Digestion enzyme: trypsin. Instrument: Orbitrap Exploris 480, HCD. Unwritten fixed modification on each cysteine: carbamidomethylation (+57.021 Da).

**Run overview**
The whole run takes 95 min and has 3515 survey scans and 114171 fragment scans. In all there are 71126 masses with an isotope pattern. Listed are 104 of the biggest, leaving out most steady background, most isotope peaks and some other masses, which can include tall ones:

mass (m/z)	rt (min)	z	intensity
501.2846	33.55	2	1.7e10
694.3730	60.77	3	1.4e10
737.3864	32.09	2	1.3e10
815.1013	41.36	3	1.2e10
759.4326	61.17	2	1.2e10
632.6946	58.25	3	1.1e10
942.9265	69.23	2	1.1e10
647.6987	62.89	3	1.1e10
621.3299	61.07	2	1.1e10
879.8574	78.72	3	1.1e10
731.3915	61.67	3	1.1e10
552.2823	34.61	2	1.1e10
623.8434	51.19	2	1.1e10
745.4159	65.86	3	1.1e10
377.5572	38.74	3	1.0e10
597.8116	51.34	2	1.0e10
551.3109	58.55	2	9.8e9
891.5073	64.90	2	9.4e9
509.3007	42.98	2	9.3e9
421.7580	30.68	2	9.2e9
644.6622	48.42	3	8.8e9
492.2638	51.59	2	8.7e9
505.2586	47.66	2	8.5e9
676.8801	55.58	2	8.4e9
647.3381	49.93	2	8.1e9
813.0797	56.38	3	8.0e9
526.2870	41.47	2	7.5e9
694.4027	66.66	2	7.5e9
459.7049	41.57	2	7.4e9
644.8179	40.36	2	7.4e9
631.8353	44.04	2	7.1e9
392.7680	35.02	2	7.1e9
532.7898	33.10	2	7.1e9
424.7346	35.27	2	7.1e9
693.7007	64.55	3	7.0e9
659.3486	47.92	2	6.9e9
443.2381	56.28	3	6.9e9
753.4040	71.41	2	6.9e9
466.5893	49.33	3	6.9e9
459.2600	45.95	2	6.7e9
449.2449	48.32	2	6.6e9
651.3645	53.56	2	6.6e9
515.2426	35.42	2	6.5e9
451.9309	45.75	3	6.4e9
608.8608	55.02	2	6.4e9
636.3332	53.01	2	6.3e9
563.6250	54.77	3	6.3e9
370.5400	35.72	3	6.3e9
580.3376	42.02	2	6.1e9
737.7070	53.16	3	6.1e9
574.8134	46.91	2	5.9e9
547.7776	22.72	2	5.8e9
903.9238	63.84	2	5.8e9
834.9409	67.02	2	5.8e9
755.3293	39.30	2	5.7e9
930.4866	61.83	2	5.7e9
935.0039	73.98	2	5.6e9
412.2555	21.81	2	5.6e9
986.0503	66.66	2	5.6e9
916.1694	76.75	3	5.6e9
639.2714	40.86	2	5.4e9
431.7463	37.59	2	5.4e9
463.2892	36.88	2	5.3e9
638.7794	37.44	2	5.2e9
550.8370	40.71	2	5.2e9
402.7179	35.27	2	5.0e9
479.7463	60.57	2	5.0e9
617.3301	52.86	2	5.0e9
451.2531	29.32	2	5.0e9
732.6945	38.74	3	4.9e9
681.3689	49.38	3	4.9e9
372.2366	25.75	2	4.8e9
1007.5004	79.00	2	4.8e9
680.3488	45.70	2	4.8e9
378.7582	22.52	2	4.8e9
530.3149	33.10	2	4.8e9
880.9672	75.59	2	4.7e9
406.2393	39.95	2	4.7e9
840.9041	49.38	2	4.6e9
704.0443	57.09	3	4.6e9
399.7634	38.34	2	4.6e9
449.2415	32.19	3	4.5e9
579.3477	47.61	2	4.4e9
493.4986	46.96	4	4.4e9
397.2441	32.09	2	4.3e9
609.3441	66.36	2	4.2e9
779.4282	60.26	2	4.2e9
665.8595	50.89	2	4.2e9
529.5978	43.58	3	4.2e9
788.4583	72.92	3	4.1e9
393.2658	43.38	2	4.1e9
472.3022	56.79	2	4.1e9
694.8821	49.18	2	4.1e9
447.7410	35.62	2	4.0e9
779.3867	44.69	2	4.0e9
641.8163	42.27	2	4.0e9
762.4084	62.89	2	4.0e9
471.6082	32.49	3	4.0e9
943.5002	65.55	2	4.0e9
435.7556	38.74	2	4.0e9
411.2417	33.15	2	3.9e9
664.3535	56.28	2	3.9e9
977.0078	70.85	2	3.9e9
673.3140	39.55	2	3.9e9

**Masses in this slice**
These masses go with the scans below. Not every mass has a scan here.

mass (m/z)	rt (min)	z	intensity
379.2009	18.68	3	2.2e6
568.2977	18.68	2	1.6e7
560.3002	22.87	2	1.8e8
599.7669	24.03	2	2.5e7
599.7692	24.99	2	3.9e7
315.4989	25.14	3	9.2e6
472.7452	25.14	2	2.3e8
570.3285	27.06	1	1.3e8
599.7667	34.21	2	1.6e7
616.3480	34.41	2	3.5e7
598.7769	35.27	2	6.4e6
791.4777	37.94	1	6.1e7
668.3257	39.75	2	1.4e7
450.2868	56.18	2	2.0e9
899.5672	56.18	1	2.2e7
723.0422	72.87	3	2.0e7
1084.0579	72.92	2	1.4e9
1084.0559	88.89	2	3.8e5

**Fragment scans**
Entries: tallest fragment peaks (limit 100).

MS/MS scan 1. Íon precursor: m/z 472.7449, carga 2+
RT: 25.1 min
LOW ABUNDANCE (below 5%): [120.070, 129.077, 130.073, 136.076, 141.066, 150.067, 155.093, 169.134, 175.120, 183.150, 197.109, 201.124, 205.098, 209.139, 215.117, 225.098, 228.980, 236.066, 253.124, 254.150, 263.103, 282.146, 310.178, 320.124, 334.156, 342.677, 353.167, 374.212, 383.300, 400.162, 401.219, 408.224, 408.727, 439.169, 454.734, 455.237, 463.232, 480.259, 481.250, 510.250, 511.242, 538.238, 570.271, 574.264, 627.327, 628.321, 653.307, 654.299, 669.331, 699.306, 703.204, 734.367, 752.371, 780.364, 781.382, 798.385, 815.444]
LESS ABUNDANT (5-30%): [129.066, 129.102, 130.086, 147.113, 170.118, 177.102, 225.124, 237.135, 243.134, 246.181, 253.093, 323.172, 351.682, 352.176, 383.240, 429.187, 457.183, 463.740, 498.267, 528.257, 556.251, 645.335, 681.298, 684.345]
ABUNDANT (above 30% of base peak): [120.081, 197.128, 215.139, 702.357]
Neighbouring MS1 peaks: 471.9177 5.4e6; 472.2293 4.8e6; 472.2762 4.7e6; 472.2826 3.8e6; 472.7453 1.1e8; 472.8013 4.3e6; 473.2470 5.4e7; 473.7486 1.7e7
Interpretation: ELGFDHVK
Posterior probability: 0.99
Other possibilities: n/a
Matched peaks:
y1 +K 147.113
y2 +V 246.181
y3 +H 383.240
y4 +D 498.267
y5 +F 645.335
y5²⁺ 323.172
y6 +G 702.357
y6²⁺ 351.682
y7 +L 815.444
y7²⁺ 408.224
b2 +EL 243.134
b6 699.306
b7 +V 798.385
y1-H2O 129.102
y1-NH3 130.086
y4-H2O 480.259
y5-H2O 627.327
y6-H2O 684.345
y6-H2O²⁺ 342.677
b2-H2O 225.124
b3-H2O 282.146
b6-H2O 681.298
b7-H2O 780.364
a2 215.139
parent-H2O²⁺ 463.740
internal GF-CO 177.102
internal GF 205.098
internal HV-CO 209.139
internal DH-CO 225.098
internal HV 237.135
internal DH 253.093
internal FD 263.103
internal GFD 320.124
internal FDH 400.162
internal GFDH 457.183
imm(F) 120.081

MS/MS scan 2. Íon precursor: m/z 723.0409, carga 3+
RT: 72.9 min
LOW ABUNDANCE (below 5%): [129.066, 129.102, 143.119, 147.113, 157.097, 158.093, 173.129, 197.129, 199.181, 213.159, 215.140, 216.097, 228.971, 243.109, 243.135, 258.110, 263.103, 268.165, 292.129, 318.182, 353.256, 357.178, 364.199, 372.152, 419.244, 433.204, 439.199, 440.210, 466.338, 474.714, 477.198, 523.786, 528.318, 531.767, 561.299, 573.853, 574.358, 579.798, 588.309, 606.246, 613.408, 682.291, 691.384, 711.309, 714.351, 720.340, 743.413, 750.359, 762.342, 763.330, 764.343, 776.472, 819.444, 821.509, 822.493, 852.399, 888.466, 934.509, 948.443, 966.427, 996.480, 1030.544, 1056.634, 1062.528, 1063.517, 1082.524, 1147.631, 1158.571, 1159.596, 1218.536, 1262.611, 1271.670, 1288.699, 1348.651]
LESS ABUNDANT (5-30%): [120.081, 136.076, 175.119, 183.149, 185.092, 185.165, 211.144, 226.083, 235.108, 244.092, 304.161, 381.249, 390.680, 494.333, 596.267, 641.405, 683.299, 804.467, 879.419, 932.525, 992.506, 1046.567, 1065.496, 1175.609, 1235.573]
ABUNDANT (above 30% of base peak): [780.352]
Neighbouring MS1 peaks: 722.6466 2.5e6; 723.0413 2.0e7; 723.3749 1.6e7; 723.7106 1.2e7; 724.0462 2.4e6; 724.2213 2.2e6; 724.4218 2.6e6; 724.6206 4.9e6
Interpretation: IPIGLFYQNELVPSYEER
Posterior probability: 0.99
Other possibilities: n/a
Matched peaks:
y1 +R 175.119
y2 +E 304.161
y3 +E 433.204
y4 +Y 596.267
y5 +S 683.299
y6 +P 780.352
y6²⁺ 390.680
y7 +V 879.419
y7²⁺ 440.210
y8 +L 992.506
b2 +IP 211.144
b4 +IG 381.249
b5 +L 494.333
b6 +F 641.405
b7 +Y 804.467
b8 +Q 932.525
b9 +N 1046.567
b10 +E 1175.609
b11 +L 1288.699
y1-NH3 158.093
y6-H2O 762.342
y6-NH3 763.330
b11-NH3 1271.670
a2 183.149
a4 353.256
a5 466.338
a6 613.408
a7 776.472
internal PS-CO 157.097
internal PS 185.092
internal LV-CO 185.165
internal VP 197.129
internal LV 213.159
internal EL-CO 215.140
internal NE-CO 216.097
internal NE-H2O 226.083
internal QN 243.109
internal EL 243.135
internal NE 244.092
internal PIG 268.165
internal YQ 292.129
internal GLF 318.182
internal NEL 357.178
internal QNE 372.152
internal FYQ 439.199
internal PSYE 477.198
internal PIGLF 528.318
internal PIGLFY 691.384
imm(F) 120.081
imm(Y) 136.076

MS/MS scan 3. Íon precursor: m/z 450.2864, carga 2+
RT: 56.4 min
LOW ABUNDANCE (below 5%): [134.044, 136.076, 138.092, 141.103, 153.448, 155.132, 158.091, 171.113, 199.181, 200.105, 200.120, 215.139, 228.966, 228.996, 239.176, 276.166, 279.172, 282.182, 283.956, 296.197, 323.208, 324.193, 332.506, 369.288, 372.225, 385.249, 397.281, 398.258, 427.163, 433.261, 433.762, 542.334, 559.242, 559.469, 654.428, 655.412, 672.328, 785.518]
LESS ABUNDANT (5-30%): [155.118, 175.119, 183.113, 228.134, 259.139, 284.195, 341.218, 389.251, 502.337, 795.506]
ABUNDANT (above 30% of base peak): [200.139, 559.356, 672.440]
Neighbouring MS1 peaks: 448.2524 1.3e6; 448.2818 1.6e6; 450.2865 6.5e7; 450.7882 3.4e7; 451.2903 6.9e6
Interpretation: NLLGIITR
Posterior probability: 0.99
Other possibilities: n/a
Matched peaks:
y1 +R 175.119
y2 +T 276.166
y3 +I 389.251
y4 +I 502.337
y5 +G 559.356
y6 +L 672.440
y7 +L 785.518
b2 +NL 228.134
b3 +L 341.218
y1-NH3 158.091
y2-NH3 259.139
y3-NH3 372.225
y5-NH3 542.334
y6-H2O 654.428
y6-NH3 655.412
b3-H2O 323.208
b3-NH3 324.193
a2 200.139
internal LG 171.113
internal IT 215.139
internal LLG 284.195
internal LLGI 397.281

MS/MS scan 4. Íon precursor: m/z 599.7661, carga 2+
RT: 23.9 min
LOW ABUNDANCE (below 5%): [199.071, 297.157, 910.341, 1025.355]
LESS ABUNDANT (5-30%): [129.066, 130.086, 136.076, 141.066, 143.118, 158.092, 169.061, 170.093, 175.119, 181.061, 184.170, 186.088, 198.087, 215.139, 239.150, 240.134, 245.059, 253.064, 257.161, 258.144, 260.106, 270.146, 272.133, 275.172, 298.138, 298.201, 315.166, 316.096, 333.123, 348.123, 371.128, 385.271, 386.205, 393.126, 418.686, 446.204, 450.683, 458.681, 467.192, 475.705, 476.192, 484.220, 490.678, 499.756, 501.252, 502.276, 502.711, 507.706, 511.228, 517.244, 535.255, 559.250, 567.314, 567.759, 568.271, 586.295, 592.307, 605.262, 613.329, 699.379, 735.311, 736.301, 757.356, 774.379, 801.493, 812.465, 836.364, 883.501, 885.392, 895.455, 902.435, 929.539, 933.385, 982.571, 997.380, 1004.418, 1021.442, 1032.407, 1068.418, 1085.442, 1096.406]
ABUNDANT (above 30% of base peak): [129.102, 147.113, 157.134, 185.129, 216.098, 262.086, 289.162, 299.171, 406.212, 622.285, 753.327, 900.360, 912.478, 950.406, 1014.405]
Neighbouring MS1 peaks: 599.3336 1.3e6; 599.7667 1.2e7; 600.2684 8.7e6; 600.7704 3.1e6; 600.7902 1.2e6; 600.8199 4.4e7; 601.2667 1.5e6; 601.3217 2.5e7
Interpretation: LANM(+15.99)MSEMQK
Posterior probability: 0.99
Other possibilities: n/a
Matched peaks:
y1 +K 147.113
y2 +Q 275.172
y3 +M 406.212
y4 +E 535.255
y5 +S 622.285
y6 +M 753.327
y7 +M(+15.99) 900.360
y7²⁺ 450.683
y8 +N 1014.405
y8²⁺ 507.706
y9 +A 1085.442
b2 +LA 185.129
b3 +N 299.171
b4 +M(+15.99) 446.204
y1-H2O 129.102
y1-NH3 130.086
y2-H2O 257.161
y2-NH3 258.144
y4-H2O 517.244
y5-NH3 605.262
y6-H2O 735.311
y6-NH3 736.301
y7-CH4SO 836.364
y7-CH4SO²⁺ 418.686
y8-CH4SO 950.406
y8-NH3 997.380
y8-CH4SO²⁺ 475.705
y9-CH4SO 1021.442
y9-NH3 1068.418
a2 157.134
internal AN-CO 158.092
internal AN 186.088
internal MQ 260.106
internal NM(+15.99) 262.086
internal ANM(+15.99) 333.123
internal MSE 348.123
internal NM(+15.99)M 393.126
Further peaks fit a co-eluting peptide: TNVAIIGTGHSK, 2+, precursor 599.33. Ions: b2 216.098, b3 315.166, b4 386.205, y6 586.295, y7 699.379, y8 812.465, y9 883.501, y10 982.571

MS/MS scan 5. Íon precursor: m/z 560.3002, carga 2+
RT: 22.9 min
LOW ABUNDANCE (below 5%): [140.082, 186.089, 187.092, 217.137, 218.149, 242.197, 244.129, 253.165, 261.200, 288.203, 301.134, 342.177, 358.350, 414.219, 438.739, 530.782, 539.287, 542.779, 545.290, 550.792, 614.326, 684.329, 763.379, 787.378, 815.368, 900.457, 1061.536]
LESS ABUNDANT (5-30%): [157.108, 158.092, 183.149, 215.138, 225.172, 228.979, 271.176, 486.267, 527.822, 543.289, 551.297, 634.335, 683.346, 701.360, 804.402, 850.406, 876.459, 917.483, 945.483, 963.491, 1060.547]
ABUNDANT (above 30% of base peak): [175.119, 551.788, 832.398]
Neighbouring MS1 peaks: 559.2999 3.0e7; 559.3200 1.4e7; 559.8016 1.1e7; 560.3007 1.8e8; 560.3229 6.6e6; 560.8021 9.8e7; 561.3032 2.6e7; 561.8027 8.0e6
Interpretation: RISEGASMIR
Posterior probability: 0.99
Other possibilities: n/a
Matched peaks:
y1 +R 175.119
y2 +I 288.203
y6 634.335
y7 +E 763.379
y8 +S 850.406
y9 +I 963.491
b4 486.267
b5 +G 543.289
b6 +A 614.326
b7 +S 701.360
b8 +M 832.398
b9 +I 945.483
y1-H2O 157.108
y1-NH3 158.092
y2-NH3 271.176
b2-NH3 253.165
b7-H2O 683.346
b7-NH3 684.329
b7-H2O²⁺ 342.177
b8-NH3 815.368
a2 242.197
a8 804.402
a9 917.483
parent-H2O²⁺ 551.297
parent-NH3²⁺ 551.788

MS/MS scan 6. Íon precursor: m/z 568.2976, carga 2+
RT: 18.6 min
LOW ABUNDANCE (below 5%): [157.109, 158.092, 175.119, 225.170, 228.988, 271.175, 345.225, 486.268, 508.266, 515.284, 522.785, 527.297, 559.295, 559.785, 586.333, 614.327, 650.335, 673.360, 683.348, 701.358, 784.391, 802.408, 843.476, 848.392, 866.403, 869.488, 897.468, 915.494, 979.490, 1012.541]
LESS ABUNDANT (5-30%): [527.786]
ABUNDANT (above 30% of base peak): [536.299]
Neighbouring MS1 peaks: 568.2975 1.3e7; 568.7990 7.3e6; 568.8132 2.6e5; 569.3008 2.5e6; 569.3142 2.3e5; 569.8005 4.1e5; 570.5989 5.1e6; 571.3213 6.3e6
Relative to scan 5, this peptide measures about 15.99 Da heavier. Recurring here: that scan's b4, b6, b7 and y1. Shifted by that mass: that scan's b8 to 848.392, y6 to 650.335, y8 to 866.403, y9 to 979.490.
Interpretation: RISEGASM(+15.99)IR
Posterior probability: 0.99
Other possibilities: n/a
Matched peaks:
y1 +R 175.119
y6 650.335
y8 +SE 866.403
y9 +I 979.490
b4 486.268
b6 +GA 614.327
b7 +S 701.358
b8 +M(+15.99) 848.392
y1-H2O 157.109
y1-NH3 158.092
y2-NH3 271.175
y8-CH4SO 802.408
y9-CH4SO 915.494
b7-H2O 683.348
b8-CH4SO 784.391
a6 586.333
a7 673.360
parent-CH4SO²⁺ 536.299
parent-H2O²⁺ 559.295
parent-NH3²⁺ 559.785

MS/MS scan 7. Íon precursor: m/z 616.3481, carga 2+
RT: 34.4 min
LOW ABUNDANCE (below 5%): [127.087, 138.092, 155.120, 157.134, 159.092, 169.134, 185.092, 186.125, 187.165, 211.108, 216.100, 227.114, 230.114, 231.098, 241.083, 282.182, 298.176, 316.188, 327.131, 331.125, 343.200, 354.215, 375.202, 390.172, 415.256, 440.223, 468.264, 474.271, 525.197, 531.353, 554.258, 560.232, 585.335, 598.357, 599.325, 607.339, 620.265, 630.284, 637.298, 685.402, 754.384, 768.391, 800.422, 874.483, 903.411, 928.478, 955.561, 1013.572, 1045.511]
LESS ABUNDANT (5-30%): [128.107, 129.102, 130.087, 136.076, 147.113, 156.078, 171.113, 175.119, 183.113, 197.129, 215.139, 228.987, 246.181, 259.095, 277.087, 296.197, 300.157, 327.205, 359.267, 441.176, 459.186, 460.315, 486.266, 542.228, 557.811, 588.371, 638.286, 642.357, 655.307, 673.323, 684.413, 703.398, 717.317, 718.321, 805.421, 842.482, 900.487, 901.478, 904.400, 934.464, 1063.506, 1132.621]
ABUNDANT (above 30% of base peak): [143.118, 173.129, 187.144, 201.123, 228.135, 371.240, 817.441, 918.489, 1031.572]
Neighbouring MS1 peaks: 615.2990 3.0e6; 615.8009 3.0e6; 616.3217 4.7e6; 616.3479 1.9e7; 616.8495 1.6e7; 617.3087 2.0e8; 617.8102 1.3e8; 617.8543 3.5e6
Interpretation: VTITNDGATIVK
Posterior probability: 0.99
Other possibilities: n/a
Matched peaks:
y1 +K 147.113
y2 +V 246.181
y3 +I 359.267
y4 +T 460.315
y5 +A 531.353
y6 +G 588.371
y7 +D 703.398
y8 +N 817.441
y9 +T 918.489
y10 +I 1031.572
y11 +T 1132.621
b2 +VT 201.123
b4 +IT 415.256
y1-H2O 129.102
y1-NH3 130.087
y7-H2O²⁺ 343.200
y8-NH3 800.422
y9-H2O 900.487
y10-H2O 1013.572
y11-H2O²⁺ 557.811
b2-H2O 183.113
b3-H2O 296.197
a2 173.129
parent-H2O²⁺ 607.339
internal TI-CO 187.144
internal TI-H2O 197.129
internal TI 215.139
internal TN 216.100
internal GAT 230.114
internal TIT-H2O 298.176
internal TIT 316.188
internal TND 331.125

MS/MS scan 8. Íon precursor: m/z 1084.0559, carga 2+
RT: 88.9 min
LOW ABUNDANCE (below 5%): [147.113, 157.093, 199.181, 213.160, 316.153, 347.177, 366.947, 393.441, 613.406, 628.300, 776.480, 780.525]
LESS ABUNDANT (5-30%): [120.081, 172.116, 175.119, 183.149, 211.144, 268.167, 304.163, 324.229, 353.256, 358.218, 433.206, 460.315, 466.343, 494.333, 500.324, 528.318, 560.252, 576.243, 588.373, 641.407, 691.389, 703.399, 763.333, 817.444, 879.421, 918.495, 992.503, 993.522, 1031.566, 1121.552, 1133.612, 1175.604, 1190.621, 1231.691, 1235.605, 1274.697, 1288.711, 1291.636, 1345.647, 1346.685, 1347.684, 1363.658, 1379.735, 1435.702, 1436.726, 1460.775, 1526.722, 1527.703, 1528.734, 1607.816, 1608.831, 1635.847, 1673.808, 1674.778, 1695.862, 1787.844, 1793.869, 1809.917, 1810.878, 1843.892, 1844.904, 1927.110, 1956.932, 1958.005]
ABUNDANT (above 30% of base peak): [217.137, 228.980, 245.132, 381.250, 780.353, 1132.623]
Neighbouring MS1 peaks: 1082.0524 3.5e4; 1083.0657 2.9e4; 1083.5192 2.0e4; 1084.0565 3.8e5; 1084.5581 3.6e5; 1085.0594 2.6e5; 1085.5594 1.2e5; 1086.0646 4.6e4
Same neutral mass as scan 2, in a different charge state, but 16 min later. Shared peaks include that scan's b10, b11, y1, y2, y3, y6, y7 and y8.
Interpretation: IPIGLFYQNELVPSYEER
Posterior probability: 0.99
Other possibilities: n/a
Matched peaks:
y1 +R 175.119
y2 +E 304.163
y3 +E 433.206
y6 +PSY 780.353
y7 +V 879.421
y8 +L 992.503
y9 +E 1121.552
y10 +N 1235.605
y11 +Q 1363.658
y12 +Y 1526.722
y13 +F 1673.808
y15 +GL 1843.892
b2 +IP 211.144
b3 +I 324.229
b4 +G 381.250
b5 +L 494.333
b6 +F 641.407
b10 1175.604
b11 +L 1288.711
y6-NH3 763.333
y11-H2O 1345.647
a2 183.149
a4 353.256
a5 466.343
a6 613.406
internal PIG 268.167
internal PIGLF 528.318
imm(F) 120.081
y15 isotope 1844.904
Further peaks fit a co-eluting peptide: MLIDSFNDVTITNDGATIVK, 2+, precursor 1084.05. Ions: y1 147.113, b2 245.132, b3 358.218, y4 460.315, y6 588.373, y7 703.399, y8 817.444, y9 918.495, y11 1132.623, y12 1231.691

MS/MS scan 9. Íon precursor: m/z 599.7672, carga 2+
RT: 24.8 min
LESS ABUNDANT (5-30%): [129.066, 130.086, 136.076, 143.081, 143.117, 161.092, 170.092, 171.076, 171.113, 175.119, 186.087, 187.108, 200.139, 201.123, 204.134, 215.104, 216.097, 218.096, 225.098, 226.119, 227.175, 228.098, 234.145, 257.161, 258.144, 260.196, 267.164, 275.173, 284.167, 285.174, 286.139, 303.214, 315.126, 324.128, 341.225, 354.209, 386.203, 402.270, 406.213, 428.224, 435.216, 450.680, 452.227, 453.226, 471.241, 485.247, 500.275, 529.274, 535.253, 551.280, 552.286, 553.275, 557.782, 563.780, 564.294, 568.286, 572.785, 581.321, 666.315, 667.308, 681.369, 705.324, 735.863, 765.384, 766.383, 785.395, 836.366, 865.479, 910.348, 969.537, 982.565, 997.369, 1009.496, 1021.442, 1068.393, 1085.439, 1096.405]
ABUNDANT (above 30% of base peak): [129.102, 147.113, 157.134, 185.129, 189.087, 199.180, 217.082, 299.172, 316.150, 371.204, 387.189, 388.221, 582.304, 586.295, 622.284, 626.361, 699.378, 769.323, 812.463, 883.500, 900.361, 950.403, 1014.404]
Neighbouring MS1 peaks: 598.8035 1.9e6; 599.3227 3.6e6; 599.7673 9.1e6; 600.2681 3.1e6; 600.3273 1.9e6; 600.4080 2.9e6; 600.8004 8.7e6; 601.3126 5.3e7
The same precursor as scan 4. A modification may sit on another residue here, which would move the fragments between the two sites. Recurring here: that scan's y2, y3, y4, y5, y7, y7²⁺, y8 and y9.
Interpretation: LANMM(+15.99)SEMQK
Posterior probability: 0.98
Other possibilities: n/a
Matched peaks:
y1 +K 147.113
y2 +Q 275.173
y3 +M 406.213
y4 +E 535.253
y5 +S 622.284
y6 +M(+15.99) 769.323
y7 +M 900.361
y7²⁺ 450.680
y8 +N 1014.404
y9 +A 1085.439
b2 +LA 185.129
b3 +N 299.172
y1-H2O 129.102
y1-NH3 130.086
y2-H2O 257.161
y2-NH3 258.144
y6-CH4SO 705.324
y7-CH4SO 836.366
y8-CH4SO 950.403
y8-NH3 997.369
y9-CH4SO 1021.442
a2 157.134

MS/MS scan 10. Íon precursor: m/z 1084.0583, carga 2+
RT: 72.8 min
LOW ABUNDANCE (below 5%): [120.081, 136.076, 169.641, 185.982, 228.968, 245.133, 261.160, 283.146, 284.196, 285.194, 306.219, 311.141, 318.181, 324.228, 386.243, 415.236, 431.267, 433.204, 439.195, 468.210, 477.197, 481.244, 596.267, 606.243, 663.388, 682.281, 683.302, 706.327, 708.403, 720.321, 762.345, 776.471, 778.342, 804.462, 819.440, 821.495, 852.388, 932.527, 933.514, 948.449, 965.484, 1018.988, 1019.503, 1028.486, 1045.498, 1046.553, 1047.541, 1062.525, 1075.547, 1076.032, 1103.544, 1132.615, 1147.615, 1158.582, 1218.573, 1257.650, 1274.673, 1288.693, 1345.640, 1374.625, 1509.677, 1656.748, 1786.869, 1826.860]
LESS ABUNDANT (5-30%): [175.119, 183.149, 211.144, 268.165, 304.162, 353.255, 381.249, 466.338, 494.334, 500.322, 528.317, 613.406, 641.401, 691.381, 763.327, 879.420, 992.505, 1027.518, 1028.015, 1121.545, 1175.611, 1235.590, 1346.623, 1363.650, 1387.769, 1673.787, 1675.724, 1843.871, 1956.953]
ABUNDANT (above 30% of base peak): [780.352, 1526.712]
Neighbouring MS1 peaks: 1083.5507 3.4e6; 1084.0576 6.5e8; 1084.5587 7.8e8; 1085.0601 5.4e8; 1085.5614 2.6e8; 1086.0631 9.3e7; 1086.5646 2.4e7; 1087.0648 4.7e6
Same neutral mass as scan 2, in a different charge state and at about the same time. Shared peaks include scan 2's y1, y2, y3, y4, y5, y6, y7 and y8.
Interpretation: IPIGLFYQNELVPSYEER
Posterior probability: 0.99
Other possibilities: n/a
Matched peaks:
y1 +R 175.119
y2 +E 304.162
y3 +E 433.204
y4 +Y 596.267
y5 +S 683.302
y6 +P 780.352
y7 +V 879.420
y8 +L 992.505
y9 +E 1121.545
y10 +N 1235.590
y11 +Q 1363.650
y12 +Y 1526.712
y13 +F 1673.787
y14 +L 1786.869
y15 +G 1843.871
y16 +I 1956.953
y17²⁺ +P 1027.518
b2 +IP 211.144
b3 +I 324.228
b4 +G 381.249
b5 +L 494.334
b6 +F 641.401
b7 +Y 804.462
b8 +Q 932.527
b10 +NE 1175.611
b11 +L 1288.693
b12 +V 1387.769
y6-H2O 762.345
y6-NH3 763.327
y9-H2O 1103.544
y10-NH3 1218.573
y11-H2O 1345.640
y11-NH3 1346.623
y12-NH3 1509.677
y13-NH3 1656.748
y15-NH3 1826.860
b3-H2O 306.219
b10-NH3 1158.582
a2 183.149
a4 353.255
a5 466.338
a6 613.406
a7 776.471
a10 1147.615
parent-NH3²⁺ 1075.547
internal LF 261.160
internal PIG 268.165
internal FY-CO 283.146
internal IGL 284.196
internal FY 311.141
internal GLF 318.181
internal IGLF 431.267
internal FYQ 439.195
internal PSYE 477.197
internal GLFY 481.244
internal PIGLF 528.317
internal PSYEE 606.243
internal PIGLFY 691.381
imm(F) 120.081
imm(Y) 136.076
y17²⁺ isotope 1028.015

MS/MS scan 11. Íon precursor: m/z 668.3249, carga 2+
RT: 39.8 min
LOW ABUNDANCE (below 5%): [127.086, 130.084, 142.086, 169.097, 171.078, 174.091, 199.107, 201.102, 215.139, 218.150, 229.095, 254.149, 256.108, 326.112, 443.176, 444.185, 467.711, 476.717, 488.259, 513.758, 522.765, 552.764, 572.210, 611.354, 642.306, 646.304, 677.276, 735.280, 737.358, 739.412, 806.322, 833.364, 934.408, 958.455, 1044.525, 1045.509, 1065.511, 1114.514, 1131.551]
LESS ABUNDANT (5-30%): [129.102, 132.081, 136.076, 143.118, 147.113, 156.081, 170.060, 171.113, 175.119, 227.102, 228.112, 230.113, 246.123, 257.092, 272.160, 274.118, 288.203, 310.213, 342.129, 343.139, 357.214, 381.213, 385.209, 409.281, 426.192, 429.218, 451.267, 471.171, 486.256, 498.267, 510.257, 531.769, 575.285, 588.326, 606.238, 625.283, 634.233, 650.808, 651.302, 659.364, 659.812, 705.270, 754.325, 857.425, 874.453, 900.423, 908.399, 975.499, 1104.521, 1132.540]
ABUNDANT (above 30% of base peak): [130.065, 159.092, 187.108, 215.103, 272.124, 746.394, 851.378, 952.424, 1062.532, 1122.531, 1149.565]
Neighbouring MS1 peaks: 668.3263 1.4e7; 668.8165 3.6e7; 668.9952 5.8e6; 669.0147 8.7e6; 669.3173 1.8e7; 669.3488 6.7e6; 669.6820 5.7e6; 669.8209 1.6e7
Interpretation: WSSTQSAHYLR
Posterior probability: 0.99
Other possibilities: n/a
Matched peaks:
y1 +R 175.119
y2 +L 288.203
y3 +Y 451.267
y4 +H 588.326
y5 +A 659.364
y6 +S 746.394
y7 +Q 874.453
y8 +T 975.499
y8²⁺ 488.259
y9 +S 1062.532
y9²⁺ 531.769
y10 +S 1149.565
y10²⁺ 575.285
b2 +WS 274.118
y7-NH3 857.425
y7-NH3²⁺ 429.218
y9-H2O 1044.525
y9-NH3 1045.509
y9-H2O²⁺ 522.765
y10-H2O 1131.551
y10-NH3 1132.540
b2-H2O 256.108
b3-H2O 343.139
b4-H2O 444.185
a2 246.123
parent-NH3²⁺ 659.812
imm(Y) 136.076
imm(W) 159.092

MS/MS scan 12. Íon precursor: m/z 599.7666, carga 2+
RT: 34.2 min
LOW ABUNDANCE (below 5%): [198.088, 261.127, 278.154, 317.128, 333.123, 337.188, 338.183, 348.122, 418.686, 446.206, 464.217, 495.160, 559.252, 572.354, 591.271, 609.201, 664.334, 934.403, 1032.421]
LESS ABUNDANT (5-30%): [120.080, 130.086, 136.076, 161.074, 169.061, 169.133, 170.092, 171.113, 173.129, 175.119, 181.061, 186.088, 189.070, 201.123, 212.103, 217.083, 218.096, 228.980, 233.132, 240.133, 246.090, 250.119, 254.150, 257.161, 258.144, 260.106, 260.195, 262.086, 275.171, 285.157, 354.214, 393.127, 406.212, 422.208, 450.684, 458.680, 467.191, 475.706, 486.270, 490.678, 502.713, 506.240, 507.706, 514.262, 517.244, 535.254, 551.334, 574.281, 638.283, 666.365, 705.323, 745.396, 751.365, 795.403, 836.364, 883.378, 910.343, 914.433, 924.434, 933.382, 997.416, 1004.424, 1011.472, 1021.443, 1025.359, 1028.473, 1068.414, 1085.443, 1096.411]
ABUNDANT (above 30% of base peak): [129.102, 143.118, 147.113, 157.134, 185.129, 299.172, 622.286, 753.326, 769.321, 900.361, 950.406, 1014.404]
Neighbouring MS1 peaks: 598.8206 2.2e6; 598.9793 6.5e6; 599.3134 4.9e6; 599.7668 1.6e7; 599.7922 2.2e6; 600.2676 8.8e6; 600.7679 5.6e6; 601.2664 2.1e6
Same precursor as scan 4, but 10 min later. Shared peaks include scan 4's y4, y5, y6, y7, y7²⁺, y8, y8²⁺ and y9.
Interpretation: LANM(+15.99)MSEMQK
Posterior probability: 0.85
Other possibilities: LANMM(+15.99)SEMQK (confidence 0.10)
The doubt is over which residue is modified.
Matched peaks (first sequence):
y1 +K 147.113
y2 +Q 275.171
y3 +M 406.212
y4 +E 535.254
y5 +S 622.286
y6 +M 753.326
y7 +M(+15.99) 900.361
y7²⁺ 450.684
y8 +N 1014.404
y8²⁺ 507.706
y9 +A 1085.443
b2 +LA 185.129
b3 +N 299.172
b4 +M(+15.99) 446.206
y1-H2O 129.102
y1-NH3 130.086
y2-H2O 257.161
y2-NH3 258.144
y4-H2O 517.244
y7-CH4SO 836.364
y7-CH4SO²⁺ 418.686
y8-CH4SO 950.406
y8-CH4SO²⁺ 475.706
y9-CH4SO 1021.443
y9-NH3 1068.414
a2 157.134
internal ANM(+15.99) 333.123
internal MSE 348.122
internal NM(+15.99)M 393.127
internal M(+15.99)MSE 495.160
Further peaks fit a co-eluting peptide: GINYSTVGEMK, 2+, precursor 599.79. Ions: b2 171.113, y2 278.154, b3 285.157, y4 464.217, y6 664.334, y7 751.365, y8 914.433, y9 1028.473

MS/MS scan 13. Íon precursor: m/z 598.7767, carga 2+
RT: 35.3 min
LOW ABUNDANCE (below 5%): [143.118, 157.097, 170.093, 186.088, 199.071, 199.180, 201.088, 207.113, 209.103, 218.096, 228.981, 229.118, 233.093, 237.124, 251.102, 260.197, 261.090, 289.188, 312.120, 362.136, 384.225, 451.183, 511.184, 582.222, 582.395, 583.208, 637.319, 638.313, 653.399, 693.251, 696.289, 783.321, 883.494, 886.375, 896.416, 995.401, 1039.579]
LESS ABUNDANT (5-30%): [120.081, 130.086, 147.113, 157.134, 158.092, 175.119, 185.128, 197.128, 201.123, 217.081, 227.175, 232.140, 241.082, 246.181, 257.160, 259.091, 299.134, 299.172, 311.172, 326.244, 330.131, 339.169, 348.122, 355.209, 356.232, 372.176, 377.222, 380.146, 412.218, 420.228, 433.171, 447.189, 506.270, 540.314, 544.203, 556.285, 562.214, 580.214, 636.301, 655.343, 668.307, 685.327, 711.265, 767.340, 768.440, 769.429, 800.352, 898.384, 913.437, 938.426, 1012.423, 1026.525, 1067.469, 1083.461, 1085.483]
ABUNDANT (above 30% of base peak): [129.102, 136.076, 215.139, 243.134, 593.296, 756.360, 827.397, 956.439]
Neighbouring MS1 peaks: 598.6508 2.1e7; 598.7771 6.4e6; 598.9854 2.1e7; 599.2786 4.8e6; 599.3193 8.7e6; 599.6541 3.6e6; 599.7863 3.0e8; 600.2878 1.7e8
Interpretation: no confident match

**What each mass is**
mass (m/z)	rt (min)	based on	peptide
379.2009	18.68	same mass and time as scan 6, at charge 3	RISEGASM(+15.99)IR
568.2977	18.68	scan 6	RISEGASM(+15.99)IR
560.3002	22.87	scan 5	RISEGASMIR
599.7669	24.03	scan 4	LANM(+15.99)MSEMQK
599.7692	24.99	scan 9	LANMM(+15.99)SEMQK
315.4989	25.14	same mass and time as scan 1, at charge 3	ELGFDHVK
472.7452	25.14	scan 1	ELGFDHVK
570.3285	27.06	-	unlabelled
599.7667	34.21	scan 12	LANM(+15.99)MSEMQK (site uncertain)
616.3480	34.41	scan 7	VTITNDGATIVK
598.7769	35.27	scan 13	unlabelled
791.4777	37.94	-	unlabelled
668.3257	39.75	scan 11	WSSTQSAHYLR
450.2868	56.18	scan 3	NLLGIITR
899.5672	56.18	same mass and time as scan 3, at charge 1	NLLGIITR
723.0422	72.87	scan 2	IPIGLFYQNELVPSYEER
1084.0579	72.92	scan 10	IPIGLFYQNELVPSYEER
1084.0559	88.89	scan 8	IPIGLFYQNELVPSYEER